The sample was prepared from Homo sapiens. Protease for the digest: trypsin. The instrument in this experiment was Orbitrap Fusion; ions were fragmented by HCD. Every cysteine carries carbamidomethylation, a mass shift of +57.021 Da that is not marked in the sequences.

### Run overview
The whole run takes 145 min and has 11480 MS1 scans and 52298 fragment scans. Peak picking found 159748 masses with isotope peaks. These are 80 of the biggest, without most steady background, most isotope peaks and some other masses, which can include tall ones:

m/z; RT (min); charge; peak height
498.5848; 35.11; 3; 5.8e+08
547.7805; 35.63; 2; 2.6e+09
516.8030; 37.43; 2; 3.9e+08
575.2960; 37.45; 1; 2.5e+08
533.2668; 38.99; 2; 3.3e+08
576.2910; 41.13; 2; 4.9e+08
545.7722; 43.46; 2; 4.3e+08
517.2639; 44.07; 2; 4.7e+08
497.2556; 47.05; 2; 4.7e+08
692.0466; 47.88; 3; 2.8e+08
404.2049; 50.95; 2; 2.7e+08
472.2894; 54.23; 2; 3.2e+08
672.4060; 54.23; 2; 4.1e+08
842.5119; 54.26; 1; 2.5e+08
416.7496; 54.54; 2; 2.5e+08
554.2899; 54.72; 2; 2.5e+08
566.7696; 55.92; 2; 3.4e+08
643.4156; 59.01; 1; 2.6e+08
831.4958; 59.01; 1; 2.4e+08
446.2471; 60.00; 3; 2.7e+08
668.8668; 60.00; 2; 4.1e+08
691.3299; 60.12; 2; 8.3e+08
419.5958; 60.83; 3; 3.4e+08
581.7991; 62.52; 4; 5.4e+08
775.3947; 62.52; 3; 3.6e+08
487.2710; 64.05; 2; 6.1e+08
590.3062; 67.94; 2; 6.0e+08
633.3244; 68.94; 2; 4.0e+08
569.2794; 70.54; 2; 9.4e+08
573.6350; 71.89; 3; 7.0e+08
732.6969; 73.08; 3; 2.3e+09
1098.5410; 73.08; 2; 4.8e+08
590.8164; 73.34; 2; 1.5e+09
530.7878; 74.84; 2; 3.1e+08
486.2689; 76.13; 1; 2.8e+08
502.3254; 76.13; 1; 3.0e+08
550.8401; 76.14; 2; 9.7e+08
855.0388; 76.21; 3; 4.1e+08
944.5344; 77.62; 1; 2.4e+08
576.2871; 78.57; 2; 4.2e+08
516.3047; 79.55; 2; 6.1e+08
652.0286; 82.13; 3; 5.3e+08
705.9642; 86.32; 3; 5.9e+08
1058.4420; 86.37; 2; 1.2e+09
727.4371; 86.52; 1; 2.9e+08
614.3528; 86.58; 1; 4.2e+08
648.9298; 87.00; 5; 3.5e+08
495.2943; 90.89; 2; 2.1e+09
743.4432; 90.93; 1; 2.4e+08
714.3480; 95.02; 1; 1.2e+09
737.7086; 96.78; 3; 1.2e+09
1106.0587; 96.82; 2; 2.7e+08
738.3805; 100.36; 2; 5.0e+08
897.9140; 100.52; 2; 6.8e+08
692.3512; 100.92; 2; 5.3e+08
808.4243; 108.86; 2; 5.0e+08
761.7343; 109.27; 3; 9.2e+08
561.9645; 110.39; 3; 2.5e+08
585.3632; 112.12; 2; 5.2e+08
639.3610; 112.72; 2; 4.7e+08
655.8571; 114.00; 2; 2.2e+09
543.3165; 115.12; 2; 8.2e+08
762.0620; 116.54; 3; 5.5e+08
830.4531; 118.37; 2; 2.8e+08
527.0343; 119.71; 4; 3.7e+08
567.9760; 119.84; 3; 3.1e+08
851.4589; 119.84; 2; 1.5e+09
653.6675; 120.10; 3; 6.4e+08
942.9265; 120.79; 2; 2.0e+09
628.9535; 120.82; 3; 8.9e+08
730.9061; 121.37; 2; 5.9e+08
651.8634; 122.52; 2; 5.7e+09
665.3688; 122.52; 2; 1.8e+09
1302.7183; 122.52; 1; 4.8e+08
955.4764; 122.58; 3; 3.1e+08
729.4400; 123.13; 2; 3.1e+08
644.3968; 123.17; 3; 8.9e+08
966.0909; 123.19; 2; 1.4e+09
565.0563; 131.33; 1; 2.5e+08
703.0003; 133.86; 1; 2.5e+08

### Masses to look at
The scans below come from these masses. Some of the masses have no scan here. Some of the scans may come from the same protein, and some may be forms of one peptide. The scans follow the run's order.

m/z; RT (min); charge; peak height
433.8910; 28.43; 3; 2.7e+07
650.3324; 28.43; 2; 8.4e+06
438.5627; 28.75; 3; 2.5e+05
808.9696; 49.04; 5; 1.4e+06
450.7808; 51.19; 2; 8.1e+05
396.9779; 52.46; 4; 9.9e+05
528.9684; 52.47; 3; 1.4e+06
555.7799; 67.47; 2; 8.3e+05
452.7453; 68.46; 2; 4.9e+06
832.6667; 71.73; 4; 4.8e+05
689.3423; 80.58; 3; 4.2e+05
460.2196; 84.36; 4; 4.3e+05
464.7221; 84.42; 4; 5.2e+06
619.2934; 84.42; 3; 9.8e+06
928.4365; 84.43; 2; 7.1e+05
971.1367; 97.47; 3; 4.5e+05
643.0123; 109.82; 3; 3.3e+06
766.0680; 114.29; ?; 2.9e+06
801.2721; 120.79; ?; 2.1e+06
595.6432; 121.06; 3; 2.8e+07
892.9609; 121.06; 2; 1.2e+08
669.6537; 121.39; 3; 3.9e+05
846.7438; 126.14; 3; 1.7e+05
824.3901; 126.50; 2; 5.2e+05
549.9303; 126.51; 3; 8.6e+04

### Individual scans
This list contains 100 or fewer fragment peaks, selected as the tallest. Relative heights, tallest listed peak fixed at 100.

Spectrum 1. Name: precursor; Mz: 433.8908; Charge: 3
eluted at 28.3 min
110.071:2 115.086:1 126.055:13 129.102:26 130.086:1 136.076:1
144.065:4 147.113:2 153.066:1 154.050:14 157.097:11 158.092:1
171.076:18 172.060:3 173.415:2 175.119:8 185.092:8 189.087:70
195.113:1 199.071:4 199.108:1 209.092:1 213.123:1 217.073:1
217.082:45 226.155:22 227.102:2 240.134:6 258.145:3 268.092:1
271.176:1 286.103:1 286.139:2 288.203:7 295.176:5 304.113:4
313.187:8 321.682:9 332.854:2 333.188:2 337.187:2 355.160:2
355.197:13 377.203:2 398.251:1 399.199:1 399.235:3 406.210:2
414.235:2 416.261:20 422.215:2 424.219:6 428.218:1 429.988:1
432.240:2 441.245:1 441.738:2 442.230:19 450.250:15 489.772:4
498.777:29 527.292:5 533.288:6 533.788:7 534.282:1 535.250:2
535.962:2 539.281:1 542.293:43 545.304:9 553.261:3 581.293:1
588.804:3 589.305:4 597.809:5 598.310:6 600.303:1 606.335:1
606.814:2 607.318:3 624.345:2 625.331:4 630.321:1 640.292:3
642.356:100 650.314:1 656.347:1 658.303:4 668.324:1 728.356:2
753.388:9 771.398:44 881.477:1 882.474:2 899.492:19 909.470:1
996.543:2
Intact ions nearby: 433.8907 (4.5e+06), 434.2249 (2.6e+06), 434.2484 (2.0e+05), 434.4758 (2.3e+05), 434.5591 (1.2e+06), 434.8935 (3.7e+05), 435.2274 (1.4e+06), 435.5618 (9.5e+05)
Top hit: SESPKEPEQLR
How sure: firm, 99%
Not ruled out: none
From: Heterogeneous nuclear ribonucleoprotein A1 (HNRNPA1, P09651) (or a close relative)
Fragment matches: 157.097 int. SP-CO, 158.092 y(1)-NH3, 175.119 y(1), 185.092 int. SP, 189.087 a(2), 199.071 b(2)-H2O, 199.108 int. EP-CO, 209.092 int. EP-H2O, 217.082 b(2), 226.155 int. PK, 227.102 int. EP, 240.134 int. KE-H2O, 258.145 int. KE, 271.176 y(2)-NH3, 286.103 b(3)-H2O, 288.203 y(2), 295.176 int. SPK-H2O, 304.113 b(3), 313.187 int. SPK, 321.682 y(5)++, 332.854 y(8)+++, 333.188 y(8)+++ isotope, 337.187 int. PKE-H2O, 355.160 int. PEQ, 355.197 int. PKE, 398.251 y(3)-H2O, 399.235 y(3)-NH3, 416.261 y(3), 428.218 p-NH3+++, 441.245 y(7)-H2O++, 441.738 y(7)-NH3++, 442.230 int. ESPK, 450.250 y(7)++, 489.772 y(8)-H2O++, 498.777 y(8)++, 527.292 y(4)-H2O, 533.288 y(9)-H2O++, 533.788 y(9)-H2O++ isotope, 542.293 y(9)++, 545.304 y(4), 581.293 int. PKEPE, 597.809 y(10)-H2O++, 598.310 y(10)-H2O++ isotope, 606.814 y(10)++, 624.345 y(5)-H2O, 625.331 y(5)-NH3, 640.292 b(6)-H2O, 642.356 y(5), 658.303 b(6), 753.388 y(6)-H2O, 771.398 y(6), 881.477 y(7)-H2O, 882.474 y(7)-NH3, 899.492 y(7), 996.543 y(8)

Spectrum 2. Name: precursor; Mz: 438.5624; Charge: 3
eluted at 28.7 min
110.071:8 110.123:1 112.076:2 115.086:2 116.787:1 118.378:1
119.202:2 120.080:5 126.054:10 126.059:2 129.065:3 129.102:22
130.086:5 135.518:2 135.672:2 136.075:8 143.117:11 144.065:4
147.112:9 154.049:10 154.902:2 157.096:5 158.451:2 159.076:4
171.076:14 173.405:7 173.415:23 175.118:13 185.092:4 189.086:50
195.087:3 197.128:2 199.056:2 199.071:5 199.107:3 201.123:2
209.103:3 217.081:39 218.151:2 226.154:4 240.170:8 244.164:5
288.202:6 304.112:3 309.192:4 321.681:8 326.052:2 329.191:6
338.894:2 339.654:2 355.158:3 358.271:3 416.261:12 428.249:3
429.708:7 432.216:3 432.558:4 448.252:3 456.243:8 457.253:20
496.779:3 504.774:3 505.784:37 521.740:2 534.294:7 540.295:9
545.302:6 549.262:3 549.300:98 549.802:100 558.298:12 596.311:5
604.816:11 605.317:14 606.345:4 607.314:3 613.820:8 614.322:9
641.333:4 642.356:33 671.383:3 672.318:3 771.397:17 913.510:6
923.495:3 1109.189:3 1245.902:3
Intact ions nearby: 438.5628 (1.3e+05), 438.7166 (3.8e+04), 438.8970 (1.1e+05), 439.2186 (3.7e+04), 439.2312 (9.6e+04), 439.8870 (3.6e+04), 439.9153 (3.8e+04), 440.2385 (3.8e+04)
Compared with scan 1, this peptide measures about 14.01 Da heavier. Recurring here: that scan's b(3), y(1), y(2), y(3), y(4), y(5), y(5)++ and y(6). Shifted by that mass, divided by the ion's charge: scan 1's b(6) to 672.318, y(7) to 913.510, y(7)++ to 457.253, y(8)++ to 505.784, y(9)++ to 549.300.
Top hit: SESPK[+14.0157]EPEQLR
How sure: good, 90%
Not ruled out: none
From: Heterogeneous nuclear ribonucleoprotein A1 (HNRNPA1, P09651) (or a close relative)
Fragment matches: 157.096 int. SP-CO, 175.118 y(1), 185.092 int. SP, 189.086 a(2), 199.071 b(2)-H2O, 217.081 b(2), 240.170 int. PK[+14.0157], 288.202 y(2), 304.112 b(3), 321.681 y(5)++, 355.158 int. PEQ, 416.261 y(3), 432.558 p-H2O+++, 448.252 y(7)-H2O++, 456.243 int. ESPK[+14.0157], 457.253 y(7)++, 496.779 y(8)-H2O++, 505.784 y(8)++, 540.295 y(9)-H2O++, 545.302 y(4), 549.300 y(9)++, 549.802 y(9)++ isotope, 604.816 y(10)-H2O++, 605.317 y(10)-H2O++ isotope, 613.820 y(10)++, 614.322 y(10)++ isotope, 642.356 y(5), 672.318 b(6), 771.397 y(6), 913.510 y(7)

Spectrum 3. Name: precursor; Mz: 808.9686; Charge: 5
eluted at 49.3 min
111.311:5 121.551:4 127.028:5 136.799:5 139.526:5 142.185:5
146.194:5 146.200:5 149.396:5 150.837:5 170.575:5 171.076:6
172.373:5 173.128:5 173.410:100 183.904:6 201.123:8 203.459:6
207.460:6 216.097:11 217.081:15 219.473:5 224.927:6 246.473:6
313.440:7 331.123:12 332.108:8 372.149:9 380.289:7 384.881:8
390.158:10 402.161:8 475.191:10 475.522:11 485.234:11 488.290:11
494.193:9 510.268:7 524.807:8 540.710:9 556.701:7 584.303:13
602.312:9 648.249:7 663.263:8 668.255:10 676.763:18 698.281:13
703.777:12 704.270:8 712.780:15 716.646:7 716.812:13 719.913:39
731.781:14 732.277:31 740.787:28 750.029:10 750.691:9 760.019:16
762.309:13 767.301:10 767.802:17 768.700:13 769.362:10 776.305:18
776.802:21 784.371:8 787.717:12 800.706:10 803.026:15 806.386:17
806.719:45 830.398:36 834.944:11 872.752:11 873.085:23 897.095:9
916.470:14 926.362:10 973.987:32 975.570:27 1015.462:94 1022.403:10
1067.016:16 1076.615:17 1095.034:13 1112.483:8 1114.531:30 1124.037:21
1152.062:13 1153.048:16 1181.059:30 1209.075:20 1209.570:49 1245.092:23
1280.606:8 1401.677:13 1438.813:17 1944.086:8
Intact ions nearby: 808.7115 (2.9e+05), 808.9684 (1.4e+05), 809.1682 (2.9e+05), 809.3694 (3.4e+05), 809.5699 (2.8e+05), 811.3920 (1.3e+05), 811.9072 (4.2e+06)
Top hit: VMDRHHGTPMLLDGVKCVGAELEYDSEHSDWHGFD as its M+1 isotope
How sure: speculative, 20%
Not ruled out: PHPAHDRSPVETCSIPRTASDTDSSYCIPTAGMSPSR [speculative, 5%]
The evidence is split between these peptides.
From: Adipose-secreted signaling protein (ADISSP, Q9GZN8), if the peptide is right
Fragment matches (best match): 475.191 y(4), 698.281 y(18)+++, 768.700 b(21)+++, 776.305 y(6), 806.386 b(22)+++, 806.719 b(22)+++ isotope, 830.398 b(15)++, 1015.462 b(18)-NH3++, 1209.075 b(22)++, 1209.570 b(22)++ isotope

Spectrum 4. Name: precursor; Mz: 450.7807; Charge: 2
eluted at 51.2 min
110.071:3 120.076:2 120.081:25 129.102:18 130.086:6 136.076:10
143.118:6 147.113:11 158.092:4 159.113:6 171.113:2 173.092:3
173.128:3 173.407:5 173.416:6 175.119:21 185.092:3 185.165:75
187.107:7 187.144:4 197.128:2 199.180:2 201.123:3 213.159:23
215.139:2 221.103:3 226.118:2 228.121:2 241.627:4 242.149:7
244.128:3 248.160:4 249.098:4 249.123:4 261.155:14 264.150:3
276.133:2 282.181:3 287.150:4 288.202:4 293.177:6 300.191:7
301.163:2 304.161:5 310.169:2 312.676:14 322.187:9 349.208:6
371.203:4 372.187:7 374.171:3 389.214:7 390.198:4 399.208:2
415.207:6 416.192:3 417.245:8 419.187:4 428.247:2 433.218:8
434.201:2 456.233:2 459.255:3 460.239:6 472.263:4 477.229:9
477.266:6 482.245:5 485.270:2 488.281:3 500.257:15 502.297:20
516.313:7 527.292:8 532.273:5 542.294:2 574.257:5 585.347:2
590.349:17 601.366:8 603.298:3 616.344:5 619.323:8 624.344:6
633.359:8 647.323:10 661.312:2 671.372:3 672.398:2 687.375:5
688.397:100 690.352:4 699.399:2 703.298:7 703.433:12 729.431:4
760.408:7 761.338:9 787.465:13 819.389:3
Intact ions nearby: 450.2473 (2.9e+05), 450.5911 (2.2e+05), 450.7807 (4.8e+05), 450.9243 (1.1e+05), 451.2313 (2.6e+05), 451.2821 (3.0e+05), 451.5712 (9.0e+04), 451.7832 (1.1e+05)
Top hit: LVSVLQNK
How sure: firm, 99%
Not ruled out: none
From: Alanine--tRNA ligase, cytoplasmic (AARS1, P49588)
Fragment matches: 129.102 y(1)-H2O, 130.086 y(1)-NH3, 147.113 y(1), 185.165 a(2), 213.159 b(2), 244.128 y(2)-NH3, 261.155 y(2), 282.181 b(3)-H2O, 300.191 b(3), 371.203 y(3)-H2O, 372.187 y(3)-NH3, 389.214 y(3), 428.247 int. SVLQ, 485.270 y(4)-NH3, 502.297 y(4), 601.366 y(5), 671.372 y(6)-NH3, 688.397 y(6), 787.465 y(7)
Apparently also in the isolation window: FRPMDNLSGGEK/3 at m/z 450.89, with 390.198 y(4), 477.229 y(5), 761.338 b(6), 819.389 y(8)

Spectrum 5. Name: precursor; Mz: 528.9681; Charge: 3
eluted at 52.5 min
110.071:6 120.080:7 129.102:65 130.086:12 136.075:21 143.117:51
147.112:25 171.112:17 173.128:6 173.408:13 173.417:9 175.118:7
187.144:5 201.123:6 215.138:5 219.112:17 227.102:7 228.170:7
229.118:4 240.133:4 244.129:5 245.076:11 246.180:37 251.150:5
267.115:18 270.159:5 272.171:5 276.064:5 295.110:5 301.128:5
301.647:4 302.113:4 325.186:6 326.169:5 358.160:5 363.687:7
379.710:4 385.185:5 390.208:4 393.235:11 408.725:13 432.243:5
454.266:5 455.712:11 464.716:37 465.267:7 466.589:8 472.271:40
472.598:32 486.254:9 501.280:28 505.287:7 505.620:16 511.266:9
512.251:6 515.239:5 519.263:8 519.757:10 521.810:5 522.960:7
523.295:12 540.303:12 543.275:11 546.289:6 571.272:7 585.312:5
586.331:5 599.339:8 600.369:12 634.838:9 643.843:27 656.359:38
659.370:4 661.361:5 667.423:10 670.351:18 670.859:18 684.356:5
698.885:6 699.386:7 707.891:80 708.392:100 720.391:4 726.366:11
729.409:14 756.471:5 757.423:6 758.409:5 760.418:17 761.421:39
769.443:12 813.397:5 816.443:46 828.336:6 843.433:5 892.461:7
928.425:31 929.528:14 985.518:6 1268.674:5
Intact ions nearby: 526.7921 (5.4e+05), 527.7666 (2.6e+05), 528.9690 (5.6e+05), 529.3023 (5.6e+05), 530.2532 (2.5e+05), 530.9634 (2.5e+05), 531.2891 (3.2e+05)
Top hit: AVKDELLSEKPEVK
How sure: firm, 99%
Not ruled out: none
From: Nuclear factor 1 A-type (NFIA, Q12857)
Fragment matches: 129.102 y(1)-H2O, 130.086 y(1)-NH3, 143.117 a(2), 147.112 y(1), 171.112 b(2), 173.128 int. LS-CO, 201.123 int. LS, 227.102 int. PE, 228.170 y(2)-H2O, 229.118 int. EV, 244.129 int. KD, 245.076 int. DE, 246.180 y(2), 326.169 int. PEV, 358.160 int. DEL, 408.725 y(7)++, 454.266 y(4)-H2O, 465.267 y(8)++, 472.271 y(4), 486.254 int. KDEL, 505.287 y(13)+++, 521.810 y(9)++, 522.960 p-H2O+++, 523.295 p-H2O+++ isotope, 543.275 b(5), 586.331 y(10)++, 600.369 y(5), 634.838 y(11)-H2O++, 643.843 y(11)++, 656.359 b(6), 670.351 b(12)++, 670.859 b(12)++ isotope, 698.885 y(12)-H2O++, 699.386 y(12)-H2O++ isotope, 707.891 y(12)++, 708.392 y(12)++ isotope, 729.409 y(6), 757.423 y(13)++, 769.443 b(7), 816.443 y(7), 929.528 y(8), 985.518 b(9), 1268.674 y(11)-H2O

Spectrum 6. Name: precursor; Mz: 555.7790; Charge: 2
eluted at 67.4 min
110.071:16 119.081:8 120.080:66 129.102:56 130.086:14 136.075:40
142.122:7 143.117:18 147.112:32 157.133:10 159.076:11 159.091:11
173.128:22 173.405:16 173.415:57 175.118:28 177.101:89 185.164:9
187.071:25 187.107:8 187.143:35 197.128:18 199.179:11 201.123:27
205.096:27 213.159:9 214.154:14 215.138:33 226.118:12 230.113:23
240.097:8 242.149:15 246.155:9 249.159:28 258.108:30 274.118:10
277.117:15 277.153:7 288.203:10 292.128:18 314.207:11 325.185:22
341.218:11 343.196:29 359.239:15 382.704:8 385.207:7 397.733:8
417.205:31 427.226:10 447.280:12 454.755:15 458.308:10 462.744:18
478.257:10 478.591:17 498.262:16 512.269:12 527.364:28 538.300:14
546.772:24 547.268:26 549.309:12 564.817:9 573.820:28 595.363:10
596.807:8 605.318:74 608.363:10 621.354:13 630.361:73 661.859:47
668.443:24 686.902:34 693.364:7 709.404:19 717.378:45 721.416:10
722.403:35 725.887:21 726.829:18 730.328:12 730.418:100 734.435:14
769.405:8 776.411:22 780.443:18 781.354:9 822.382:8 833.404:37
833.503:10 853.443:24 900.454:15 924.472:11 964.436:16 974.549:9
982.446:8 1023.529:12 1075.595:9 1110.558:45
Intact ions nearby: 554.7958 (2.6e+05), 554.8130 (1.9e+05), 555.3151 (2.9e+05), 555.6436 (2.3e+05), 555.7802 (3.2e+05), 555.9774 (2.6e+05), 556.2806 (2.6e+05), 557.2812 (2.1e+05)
Top hit: DAAMNARPHK
How sure: firm, 99%
Not ruled out: none
From: Heterogeneous nuclear ribonucleoprotein A1 (HNRNPA1, P09651) (or a close relative)
Fragment matches: 110.071 imm H, 129.102 y(1)-H2O, 130.086 y(1)-NH3, 147.112 y(1), 159.076 a(2), 187.071 b(2), 230.113 a(3), 240.097 b(3)-H2O, 258.108 b(3), 427.226 y(7)++, 462.744 y(8)++, 498.262 y(9)++, 546.772 p-H2O++, 608.363 y(5), 722.403 y(6), 730.328 b(7), 853.443 y(7), 924.472 y(8), 964.436 b(9)

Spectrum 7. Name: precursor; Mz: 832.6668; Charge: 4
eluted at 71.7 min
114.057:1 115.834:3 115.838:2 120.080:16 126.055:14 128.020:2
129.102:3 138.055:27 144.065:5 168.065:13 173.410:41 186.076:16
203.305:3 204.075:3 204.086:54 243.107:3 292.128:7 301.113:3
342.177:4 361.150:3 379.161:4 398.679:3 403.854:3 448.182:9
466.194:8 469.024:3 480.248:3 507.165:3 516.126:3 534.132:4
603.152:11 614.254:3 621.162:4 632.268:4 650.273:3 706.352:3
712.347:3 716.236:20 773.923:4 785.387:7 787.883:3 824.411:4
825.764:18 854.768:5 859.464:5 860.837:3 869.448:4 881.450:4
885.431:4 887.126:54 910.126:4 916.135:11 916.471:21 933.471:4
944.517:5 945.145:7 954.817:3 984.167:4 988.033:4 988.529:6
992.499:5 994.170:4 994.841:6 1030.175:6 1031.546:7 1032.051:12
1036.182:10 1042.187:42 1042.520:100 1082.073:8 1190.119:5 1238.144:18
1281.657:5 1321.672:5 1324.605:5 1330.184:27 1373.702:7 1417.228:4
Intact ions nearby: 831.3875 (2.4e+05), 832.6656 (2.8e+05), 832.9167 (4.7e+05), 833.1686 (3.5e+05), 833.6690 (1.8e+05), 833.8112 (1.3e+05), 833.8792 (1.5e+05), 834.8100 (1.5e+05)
Top hit: SGFSSPSPSQTSSLGTAFTQHHRPVITGPR and O-linked sugar of composition HexNAc1 (+203.079 Da), position not fixed by the fragments
How sure: good, 90%
Not ruled out: none
From: Nuclear factor 1 A-type (NFIA, Q12857)
Fragment matches: 120.080 imm F, 138.055 HexNAc fragment oxonium, 144.065 HexNAc fragment oxonium, 168.065 HexNAc-2H2O oxonium, 186.076 HexNAc-H2O oxonium, 204.086 HexNAc oxonium, 292.128 b(3), 361.150 b(4)-H2O, 379.161 b(4), 448.182 b(5)-H2O, 466.194 b(5), 632.268 b(7)-H2O, 650.273 b(7), 825.764 y(23)+++, 854.768 y(24)+++, 859.464 y(15)++, 887.126 y(25)+++, 916.135 y(26)+++, 916.471 y(26)+++ isotope, 944.517 y(17)++, 945.145 y(27)+++, 988.033 y(18)++, 988.529 y(18)++ isotope, 994.170 y(28)+++, 1031.546 y(19)++, 1032.051 y(19)++ isotope, 1042.187 Y0+++, 1042.520 Y0+++ isotope, 1082.073 y(20)++, 1238.144 y(23)++, 1281.657 y(24)++, 1321.672 y(25)-NH3++, 1330.184 y(25)++, 1373.702 y(26)++, 1417.228 y(27)++

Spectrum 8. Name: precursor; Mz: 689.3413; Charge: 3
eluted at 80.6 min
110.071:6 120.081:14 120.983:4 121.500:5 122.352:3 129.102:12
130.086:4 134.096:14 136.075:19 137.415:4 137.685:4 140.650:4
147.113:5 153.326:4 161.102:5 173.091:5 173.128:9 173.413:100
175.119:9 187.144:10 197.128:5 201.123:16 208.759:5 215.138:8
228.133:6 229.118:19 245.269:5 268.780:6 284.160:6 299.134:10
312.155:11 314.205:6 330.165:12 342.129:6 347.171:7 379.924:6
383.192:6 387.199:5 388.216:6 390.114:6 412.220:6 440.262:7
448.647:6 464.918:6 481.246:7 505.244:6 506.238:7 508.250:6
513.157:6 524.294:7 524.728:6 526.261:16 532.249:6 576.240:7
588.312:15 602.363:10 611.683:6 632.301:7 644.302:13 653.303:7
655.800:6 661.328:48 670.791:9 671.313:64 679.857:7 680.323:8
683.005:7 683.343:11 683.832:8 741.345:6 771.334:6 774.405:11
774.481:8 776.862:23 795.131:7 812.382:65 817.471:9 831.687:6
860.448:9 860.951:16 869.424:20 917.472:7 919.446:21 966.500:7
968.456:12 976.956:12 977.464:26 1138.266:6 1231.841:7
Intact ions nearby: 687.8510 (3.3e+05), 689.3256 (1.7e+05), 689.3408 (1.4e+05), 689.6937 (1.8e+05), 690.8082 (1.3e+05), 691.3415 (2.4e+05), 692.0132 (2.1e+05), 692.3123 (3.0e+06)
Top hit: IDTIAADESFTQGDLGERK
How sure: firm, 99%
Not ruled out: none
From: Ephrin type-A receptor 7 (EPHA7, Q15375) (or a close relative)
Fragment matches: 120.081 imm F, 129.102 y(1)-H2O, 130.086 y(1)-NH3, 147.113 y(1), 201.123 a(2), 229.118 b(2), 312.155 b(3)-H2O, 330.165 b(3), 602.363 y(5), 683.832 y(12)++, 741.345 y(13)++, 774.405 y(7), 776.862 y(14)++, 812.382 y(15)++, 919.446 y(17)++, 968.456 y(18)-NH3++, 976.956 y(18)++, 977.464 y(18)++ isotope

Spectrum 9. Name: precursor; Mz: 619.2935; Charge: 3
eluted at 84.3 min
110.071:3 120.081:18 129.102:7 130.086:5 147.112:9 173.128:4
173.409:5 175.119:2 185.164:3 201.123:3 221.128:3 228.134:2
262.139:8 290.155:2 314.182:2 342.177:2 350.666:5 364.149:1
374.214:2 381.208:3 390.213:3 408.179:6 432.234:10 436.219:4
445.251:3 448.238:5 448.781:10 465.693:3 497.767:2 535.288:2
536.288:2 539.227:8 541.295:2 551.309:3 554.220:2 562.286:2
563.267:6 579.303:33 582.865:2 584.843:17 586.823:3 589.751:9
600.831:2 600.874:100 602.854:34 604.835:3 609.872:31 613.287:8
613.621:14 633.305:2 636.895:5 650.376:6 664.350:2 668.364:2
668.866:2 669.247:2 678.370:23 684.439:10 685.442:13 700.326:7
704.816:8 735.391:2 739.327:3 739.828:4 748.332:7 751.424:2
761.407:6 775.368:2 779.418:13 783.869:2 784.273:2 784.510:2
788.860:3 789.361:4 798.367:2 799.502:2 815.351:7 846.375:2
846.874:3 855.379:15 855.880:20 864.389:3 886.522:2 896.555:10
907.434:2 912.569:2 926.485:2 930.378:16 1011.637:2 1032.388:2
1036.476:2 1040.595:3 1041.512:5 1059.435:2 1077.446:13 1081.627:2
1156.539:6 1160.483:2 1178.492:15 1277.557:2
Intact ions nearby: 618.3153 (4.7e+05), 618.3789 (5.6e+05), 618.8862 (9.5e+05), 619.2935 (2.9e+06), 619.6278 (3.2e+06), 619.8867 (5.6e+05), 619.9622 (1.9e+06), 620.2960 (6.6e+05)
Top hit: RGFAFVTFDDHDSVDK
How sure: firm, 99%
Not ruled out: none
From: Heterogeneous nuclear ribonucleoprotein A1 (HNRNPA1, P09651) (or a close relative)
Fragment matches: 110.071 imm H, 120.081 imm F, 129.102 y(1)-H2O, 130.086 y(1)-NH3, 147.112 y(1), 173.128 int. VT-CO, 201.123 int. VT, 262.139 y(2), 290.155 b(5)++, 350.666 y(6)++, 364.149 int. TFD, 381.208 b(7)-H2O++, 390.213 b(7)++, 408.179 y(7)++, 432.234 b(4), 448.238 y(4), 465.693 y(8)++, 539.227 y(9)++, 551.309 a(5), 563.267 y(5), 579.303 b(5), 589.751 y(10)++, 613.287 p-H2O+++, 613.621 p-NH3+++, 650.376 a(6), 678.370 b(6), 700.326 y(6), 704.816 b(12)++, 739.327 b(13)-H2O++, 739.828 b(13)-H2O++ isotope, 748.332 b(13)++, 751.424 a(7), 761.407 b(7)-H2O, 779.418 b(7), 788.860 b(14)-H2O++, 789.361 b(14)-H2O++ isotope, 815.351 y(7), 846.375 b(15)-H2O++, 846.874 b(15)-NH3++, 855.379 b(15)++, 855.880 b(15)++ isotope, 926.485 b(8), 930.378 y(8), 1041.512 b(9), 1059.435 y(9)-H2O, 1077.446 y(9), 1156.539 b(10), 1160.483 y(10)-H2O, 1178.492 y(10), 1277.557 y(11)

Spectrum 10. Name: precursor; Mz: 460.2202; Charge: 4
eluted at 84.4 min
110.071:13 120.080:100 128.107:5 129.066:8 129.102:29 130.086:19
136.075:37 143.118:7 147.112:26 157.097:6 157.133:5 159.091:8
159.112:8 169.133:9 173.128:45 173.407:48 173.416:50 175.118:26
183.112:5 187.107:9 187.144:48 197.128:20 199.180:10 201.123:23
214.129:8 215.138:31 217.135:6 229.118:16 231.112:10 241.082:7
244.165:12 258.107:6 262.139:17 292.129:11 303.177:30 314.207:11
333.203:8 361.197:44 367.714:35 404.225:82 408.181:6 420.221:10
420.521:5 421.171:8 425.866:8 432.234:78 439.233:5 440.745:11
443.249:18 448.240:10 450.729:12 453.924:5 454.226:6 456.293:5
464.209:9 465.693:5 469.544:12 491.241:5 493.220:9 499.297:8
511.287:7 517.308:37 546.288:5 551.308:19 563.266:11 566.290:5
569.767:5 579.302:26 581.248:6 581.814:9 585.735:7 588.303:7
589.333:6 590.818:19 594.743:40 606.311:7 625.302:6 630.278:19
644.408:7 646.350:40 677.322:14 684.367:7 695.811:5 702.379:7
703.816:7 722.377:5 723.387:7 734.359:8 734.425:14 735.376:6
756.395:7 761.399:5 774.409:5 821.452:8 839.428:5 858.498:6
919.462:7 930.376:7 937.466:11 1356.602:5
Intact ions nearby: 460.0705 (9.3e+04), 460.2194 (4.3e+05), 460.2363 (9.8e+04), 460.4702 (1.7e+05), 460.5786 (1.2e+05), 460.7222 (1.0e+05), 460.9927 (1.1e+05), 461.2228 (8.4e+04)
Against scan 9, the neutral mass is about 18.01 Da lighter. Recurring here: that scan's b(5), y(1), y(2), y(4), y(5), y(7)++, y(8) and y(8)++. Moved by the same mass, divided by the ion's charge: scan 9's b(12)++ to 695.811.
Top hit: RGFAFVT[-18.0106]FDDHDSVDK
How sure: good, 85%
Not ruled out: none
From: Heterogeneous nuclear ribonucleoprotein A1 (HNRNPA1, P09651) (or a close relative)
Fragment matches: 110.071 imm H, 120.080 imm F, 129.102 y(1)-H2O, 130.086 y(1)-NH3, 147.112 y(1), 214.129 b(2), 262.139 y(2), 333.203 a(3), 361.197 b(3), 408.181 y(7)++, 420.521 y(11)+++, 425.866 b(11)+++, 432.234 b(4), 448.240 y(4), 464.209 b(12)+++, 465.693 y(8)++, 469.544 y(12)+++, 493.220 b(13)+++, 551.308 a(5), 563.266 y(5), 569.767 b(10)++, 579.302 b(5), 630.278 y(11)++, 695.811 b(12)++, 703.816 y(12)++, 930.376 y(8)

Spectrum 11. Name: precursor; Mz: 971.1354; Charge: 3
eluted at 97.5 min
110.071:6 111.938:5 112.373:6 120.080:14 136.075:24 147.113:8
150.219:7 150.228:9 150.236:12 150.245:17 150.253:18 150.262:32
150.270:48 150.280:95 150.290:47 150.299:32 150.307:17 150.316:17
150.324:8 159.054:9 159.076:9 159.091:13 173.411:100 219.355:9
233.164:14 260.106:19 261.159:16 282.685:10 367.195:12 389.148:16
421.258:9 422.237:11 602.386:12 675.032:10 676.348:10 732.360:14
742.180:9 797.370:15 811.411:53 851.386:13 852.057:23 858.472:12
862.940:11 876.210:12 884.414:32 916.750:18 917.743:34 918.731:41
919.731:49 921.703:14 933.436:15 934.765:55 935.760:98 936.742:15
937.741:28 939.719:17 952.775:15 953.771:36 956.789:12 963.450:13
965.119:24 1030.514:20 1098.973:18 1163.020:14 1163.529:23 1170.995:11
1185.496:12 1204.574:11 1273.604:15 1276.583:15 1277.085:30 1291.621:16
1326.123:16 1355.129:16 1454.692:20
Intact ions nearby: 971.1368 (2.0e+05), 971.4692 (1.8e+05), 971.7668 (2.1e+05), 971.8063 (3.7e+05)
Top hit: no reliable match

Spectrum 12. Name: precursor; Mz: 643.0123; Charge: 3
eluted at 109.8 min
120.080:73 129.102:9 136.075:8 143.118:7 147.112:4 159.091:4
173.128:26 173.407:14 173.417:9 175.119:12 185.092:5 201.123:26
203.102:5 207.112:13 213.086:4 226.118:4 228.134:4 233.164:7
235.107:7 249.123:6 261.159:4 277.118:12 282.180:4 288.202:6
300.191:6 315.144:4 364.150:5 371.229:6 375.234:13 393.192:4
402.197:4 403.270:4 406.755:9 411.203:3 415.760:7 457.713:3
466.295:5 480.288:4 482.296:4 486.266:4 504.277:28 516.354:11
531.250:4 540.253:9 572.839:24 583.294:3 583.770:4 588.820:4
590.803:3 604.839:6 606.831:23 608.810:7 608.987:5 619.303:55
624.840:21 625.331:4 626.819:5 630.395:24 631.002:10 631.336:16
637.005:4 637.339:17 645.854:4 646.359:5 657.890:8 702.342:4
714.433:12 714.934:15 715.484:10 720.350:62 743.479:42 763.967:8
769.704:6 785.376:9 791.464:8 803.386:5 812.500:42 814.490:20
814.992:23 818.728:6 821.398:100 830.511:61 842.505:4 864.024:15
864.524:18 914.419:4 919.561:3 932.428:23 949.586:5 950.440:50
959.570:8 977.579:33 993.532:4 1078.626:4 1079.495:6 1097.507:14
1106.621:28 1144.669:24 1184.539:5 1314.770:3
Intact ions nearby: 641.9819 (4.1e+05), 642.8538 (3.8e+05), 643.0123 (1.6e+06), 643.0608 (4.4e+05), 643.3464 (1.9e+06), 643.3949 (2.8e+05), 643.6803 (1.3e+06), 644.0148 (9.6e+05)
Top hit: K[+14.0157]LFIGGLSFETTDESLR
How sure: good, 85%
Not ruled out: none
From: Heterogeneous nuclear ribonucleoprotein A1 (HNRNPA1, P09651) (or a close relative)
Fragment matches: 120.080 imm F, 173.128 int. LS-CO, 175.119 y(1), 185.092 int. TT-H2O, 201.123 int. LS, 203.102 int. TT, 207.112 int. SF-CO, 228.134 int. IGG, 233.164 int. LF-CO, 235.107 int. SF, 249.123 int. FE-CO, 261.159 int. LF, 277.118 int. FE, 288.202 y(2), 364.150 int. SFE, 375.234 y(3), 402.197 y(7)-H2O++, 403.270 b(3), 406.755 b(8)-H2O++, 411.203 y(7)++, 415.760 b(8)++, 480.288 b(9)-H2O++, 486.266 y(4)-H2O, 504.277 y(4), 516.354 b(4), 540.253 y(9)-H2O++, 583.770 y(10)-H2O++, 619.303 y(5), 630.395 b(6), 637.005 p-H2O+++, 637.339 p-NH3+++, 645.854 b(12)-H2O++, 646.359 b(12)-H2O++ isotope, 702.342 y(6)-H2O, 715.484 a(7), 720.350 y(6), 743.479 b(7), 803.386 y(7)-H2O, 812.500 b(8)-H2O, 821.398 y(7), 830.511 b(8), 932.428 y(8)-H2O, 949.586 a(9), 950.440 y(8), 959.570 b(9)-H2O, 977.579 b(9), 1078.626 a(10), 1079.495 y(9)-H2O, 1097.507 y(9), 1106.621 b(10), 1184.539 y(10)

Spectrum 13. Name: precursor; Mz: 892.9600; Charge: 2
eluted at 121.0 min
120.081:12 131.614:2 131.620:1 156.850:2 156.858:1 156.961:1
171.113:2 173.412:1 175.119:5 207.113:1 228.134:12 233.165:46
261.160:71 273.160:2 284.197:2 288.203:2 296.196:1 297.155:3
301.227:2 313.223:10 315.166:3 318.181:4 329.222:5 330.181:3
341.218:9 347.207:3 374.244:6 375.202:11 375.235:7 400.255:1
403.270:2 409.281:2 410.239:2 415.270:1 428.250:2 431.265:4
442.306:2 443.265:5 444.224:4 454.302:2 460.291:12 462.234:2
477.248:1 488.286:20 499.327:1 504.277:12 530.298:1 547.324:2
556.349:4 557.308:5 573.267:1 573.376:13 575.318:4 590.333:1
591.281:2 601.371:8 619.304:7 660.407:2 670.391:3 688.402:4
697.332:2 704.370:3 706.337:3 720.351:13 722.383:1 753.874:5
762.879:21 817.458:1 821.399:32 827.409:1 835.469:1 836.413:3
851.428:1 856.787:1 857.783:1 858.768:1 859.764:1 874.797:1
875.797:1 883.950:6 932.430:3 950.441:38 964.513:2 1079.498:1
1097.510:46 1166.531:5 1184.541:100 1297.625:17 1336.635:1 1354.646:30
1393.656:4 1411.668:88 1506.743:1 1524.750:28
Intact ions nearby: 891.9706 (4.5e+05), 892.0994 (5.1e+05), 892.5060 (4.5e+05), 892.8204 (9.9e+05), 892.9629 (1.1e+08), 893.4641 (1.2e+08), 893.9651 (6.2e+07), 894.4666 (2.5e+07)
Relative to scan 12, this peptide measures about 142.11 Da lighter. Recurring here: scan 12's y(3), y(4), y(5), y(6), y(7), y(8), y(9) and y(10). Moved by the same mass: that scan's b(3) to 261.160 (b(2) here), b(4) to 374.244 (b(3) here), b(6) to 488.286 (b(5) here), b(7) to 601.371 (b(6) here), b(8) to 688.402 (b(7) here).
Top hit: LFIGGLSFETTDESLR
How sure: firm, 99%
Not ruled out: none
From: Heterogeneous nuclear ribonucleoprotein A1 (HNRNPA1, P09651) (or a close relative)
Fragment matches: 120.081 imm F, 171.113 int. IG, 175.119 y(1), 228.134 int. IGG, 233.165 a(2), 261.160 b(2), 288.203 y(2), 315.166 int. GGLS, 318.181 int. FIG, 341.218 int. IGGL, 374.244 b(3), 375.202 int. FIGG, 375.235 y(3), 403.270 a(4), 431.265 b(4), 460.291 a(5), 488.286 b(5), 504.277 y(4), 573.376 a(6), 601.371 b(6), 619.304 y(5), 660.407 a(7), 670.391 b(7)-H2O, 688.402 b(7), 697.332 y(13)-H2O++, 706.337 y(13)++, 720.351 y(6), 753.874 y(14)-H2O++, 762.879 y(14)++, 817.458 b(8)-H2O, 821.399 y(7), 827.409 y(15)-H2O++, 835.469 b(8), 836.413 y(15)++, 883.950 p-H2O++, 932.430 y(8)-H2O, 950.441 y(8), 964.513 b(9), 1079.498 y(9)-H2O, 1097.510 y(9), 1166.531 y(10)-H2O, 1184.541 y(10), 1297.625 y(11), 1336.635 y(12)-H2O, 1354.646 y(12), 1393.656 y(13)-H2O, 1411.668 y(13), 1506.743 y(14)-H2O, 1524.750 y(14)

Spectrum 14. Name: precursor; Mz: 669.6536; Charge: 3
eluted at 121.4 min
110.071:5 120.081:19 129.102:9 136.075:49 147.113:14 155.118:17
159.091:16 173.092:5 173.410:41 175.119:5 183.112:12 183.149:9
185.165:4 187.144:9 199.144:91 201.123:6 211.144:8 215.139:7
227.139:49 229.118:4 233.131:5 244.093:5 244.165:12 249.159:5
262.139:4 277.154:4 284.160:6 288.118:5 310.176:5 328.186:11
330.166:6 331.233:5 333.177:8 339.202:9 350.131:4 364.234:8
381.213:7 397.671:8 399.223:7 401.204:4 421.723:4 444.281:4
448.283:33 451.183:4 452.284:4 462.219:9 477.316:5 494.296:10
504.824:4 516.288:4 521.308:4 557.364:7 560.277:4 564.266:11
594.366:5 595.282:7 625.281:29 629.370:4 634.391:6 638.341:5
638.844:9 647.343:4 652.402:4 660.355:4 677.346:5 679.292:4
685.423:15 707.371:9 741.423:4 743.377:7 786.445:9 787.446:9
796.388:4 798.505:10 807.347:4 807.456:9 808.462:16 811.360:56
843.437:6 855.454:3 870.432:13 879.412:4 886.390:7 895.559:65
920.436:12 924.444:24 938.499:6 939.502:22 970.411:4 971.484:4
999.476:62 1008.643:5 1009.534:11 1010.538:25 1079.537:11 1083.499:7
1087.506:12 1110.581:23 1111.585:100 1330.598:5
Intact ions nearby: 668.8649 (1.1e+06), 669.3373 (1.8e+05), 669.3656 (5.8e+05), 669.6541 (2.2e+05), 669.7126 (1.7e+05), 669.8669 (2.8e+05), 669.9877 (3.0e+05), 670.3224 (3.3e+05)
Top hit: ITDAYLDQYLWYEADK
How sure: firm, 99%
Not ruled out: none
From: Pre-mRNA-processing-splicing factor 8 (PRPF8, Q6P2Q9)
Fragment matches: 129.102 y(1)-H2O, 136.075 imm Y, 147.113 y(1), 159.091 imm W, 187.144 a(2), 215.139 b(2), 262.139 y(2), 288.118 int. TDA, 330.166 b(3), 333.177 y(3), 350.131 int. DAY, 397.671 y(6)-NH3++, 401.204 b(4), 451.183 int. TDAY, 462.219 y(4), 564.266 b(5), 625.281 y(5), 677.346 b(6), 811.360 y(6), 920.436 b(8), 924.444 y(7), 1083.499 b(9), 1087.506 y(8), 1330.598 y(10)

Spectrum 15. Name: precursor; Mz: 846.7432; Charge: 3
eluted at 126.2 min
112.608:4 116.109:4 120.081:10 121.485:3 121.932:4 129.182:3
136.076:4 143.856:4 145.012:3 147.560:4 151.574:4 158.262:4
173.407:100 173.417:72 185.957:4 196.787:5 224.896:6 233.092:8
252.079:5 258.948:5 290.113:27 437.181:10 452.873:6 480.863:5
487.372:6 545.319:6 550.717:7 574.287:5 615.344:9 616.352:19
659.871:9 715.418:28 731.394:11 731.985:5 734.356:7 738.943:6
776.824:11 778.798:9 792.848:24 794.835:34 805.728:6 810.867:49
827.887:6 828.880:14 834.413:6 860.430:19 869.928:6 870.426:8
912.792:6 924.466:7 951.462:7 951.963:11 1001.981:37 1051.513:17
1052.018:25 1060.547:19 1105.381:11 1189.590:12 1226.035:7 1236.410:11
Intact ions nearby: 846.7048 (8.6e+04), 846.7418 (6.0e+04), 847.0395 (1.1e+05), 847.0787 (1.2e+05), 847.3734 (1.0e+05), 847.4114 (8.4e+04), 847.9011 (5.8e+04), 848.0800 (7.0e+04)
Top hit: [+27.9949]-GFGFVTYATVEEVDAAMNARPHK
How sure: speculative, 35%
Not ruled out: none
From: Heterogeneous nuclear ribonucleoprotein A1 (HNRNPA1, P09651) (or a close relative), if the peptide is right
Fragment matches: 120.081 imm F, 136.076 imm Y, 233.092 b(2), 290.113 b(3), 437.181 b(4), 734.356 y(13)++, 834.413 y(15)++, 869.928 y(16)++, 870.426 y(16)++ isotope, 924.466 y(8), 951.462 y(17)++, 951.963 y(17)++ isotope, 1001.981 y(18)++, 1051.513 y(19)++, 1052.018 y(19)++ isotope

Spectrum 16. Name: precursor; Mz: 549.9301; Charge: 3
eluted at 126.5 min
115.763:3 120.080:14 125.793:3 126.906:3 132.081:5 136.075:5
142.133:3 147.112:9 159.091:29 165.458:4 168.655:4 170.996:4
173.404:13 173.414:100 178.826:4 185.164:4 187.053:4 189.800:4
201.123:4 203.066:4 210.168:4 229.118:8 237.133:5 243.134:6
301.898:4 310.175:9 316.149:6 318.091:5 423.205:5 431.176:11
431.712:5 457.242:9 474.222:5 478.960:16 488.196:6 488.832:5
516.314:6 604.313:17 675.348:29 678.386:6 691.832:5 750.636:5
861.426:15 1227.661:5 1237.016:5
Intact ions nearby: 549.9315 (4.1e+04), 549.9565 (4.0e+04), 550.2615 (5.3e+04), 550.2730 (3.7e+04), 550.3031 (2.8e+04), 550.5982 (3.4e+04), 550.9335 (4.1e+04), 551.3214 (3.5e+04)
Top hit: IDSDLGDAWAFFYK
How sure: firm, 99%
Not ruled out: none
From: Pre-mRNA-processing factor 6 (PRPF6, O94906)
Fragment matches: 120.080 imm F, 136.075 imm Y, 147.112 y(1), 159.091 imm W, 201.123 a(2), 229.118 b(2), 310.175 y(2), 316.149 b(3), 318.091 int. DSD, 431.176 b(4), 457.242 y(3), 604.313 y(4), 675.348 y(5), 861.426 y(6)

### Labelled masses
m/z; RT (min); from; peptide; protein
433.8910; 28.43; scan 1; SESPKEPEQLR; HNRNPA1 (or a close relative)
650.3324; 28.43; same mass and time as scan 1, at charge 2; SESPKEPEQLR; HNRNPA1 (or a close relative)
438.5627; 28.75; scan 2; SESPK[+14.0157]EPEQLR; HNRNPA1 (or a close relative)
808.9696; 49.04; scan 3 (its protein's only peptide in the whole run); VMDRHHGTPMLLDGVKCVGAELEYDSEHSDWHGFD as its M+1 isotope (only a guess); ADISSP, if the peptide is right (rests on one peptide)
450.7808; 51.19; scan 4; LVSVLQNK; AARS1
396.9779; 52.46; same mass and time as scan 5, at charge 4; AVKDELLSEKPEVK; NFIA
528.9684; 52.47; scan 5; AVKDELLSEKPEVK; NFIA
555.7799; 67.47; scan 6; DAAMNARPHK; HNRNPA1 (or a close relative)
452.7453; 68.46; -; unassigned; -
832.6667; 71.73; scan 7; SGFSSPSPSQTSSLGTAFTQHHRPVITGPR plus O-linked sugar of composition HexNAc1 (+203.079 Da), site not determined; NFIA
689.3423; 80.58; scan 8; IDTIAADESFTQGDLGERK; EPHA7 (or a close relative)
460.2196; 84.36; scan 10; RGFAFVT[-18.0106]FDDHDSVDK; HNRNPA1 (or a close relative)
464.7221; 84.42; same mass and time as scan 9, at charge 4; RGFAFVTFDDHDSVDK; HNRNPA1 (or a close relative)
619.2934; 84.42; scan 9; RGFAFVTFDDHDSVDK; HNRNPA1 (or a close relative)
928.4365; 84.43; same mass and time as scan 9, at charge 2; RGFAFVTFDDHDSVDK; HNRNPA1 (or a close relative)
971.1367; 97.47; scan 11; unassigned; -
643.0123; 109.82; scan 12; K[+14.0157]LFIGGLSFETTDESLR; HNRNPA1 (or a close relative)
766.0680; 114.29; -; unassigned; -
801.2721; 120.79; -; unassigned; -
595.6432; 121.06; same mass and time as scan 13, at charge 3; LFIGGLSFETTDESLR; HNRNPA1 (or a close relative)
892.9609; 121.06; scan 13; LFIGGLSFETTDESLR; HNRNPA1 (or a close relative)
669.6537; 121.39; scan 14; ITDAYLDQYLWYEADK; PRPF8
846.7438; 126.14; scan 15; [+27.9949]-GFGFVTYATVEEVDAAMNARPHK (only a guess); HNRNPA1 (or a close relative), if the peptide is right
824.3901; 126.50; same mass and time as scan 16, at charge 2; IDSDLGDAWAFFYK; PRPF6
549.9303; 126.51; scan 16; IDSDLGDAWAFFYK; PRPF6

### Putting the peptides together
- Scans 1, 2, 6, 9, 10, 12 and 13: 5 peptides of Heterogeneous nuclear ribonucleoprotein A1 (HNRNPA1, P09651). These scans cover residues 4-31, 69-78 and 146-161 of its 372 residues. Each could also come from a close relative. Scan 15 may belong here too.
- Scans 5 and 7: 2 peptides of Nuclear factor 1 A-type (NFIA, Q12857). These scans cover residues 55-68 and 329-358 of its 509 residues.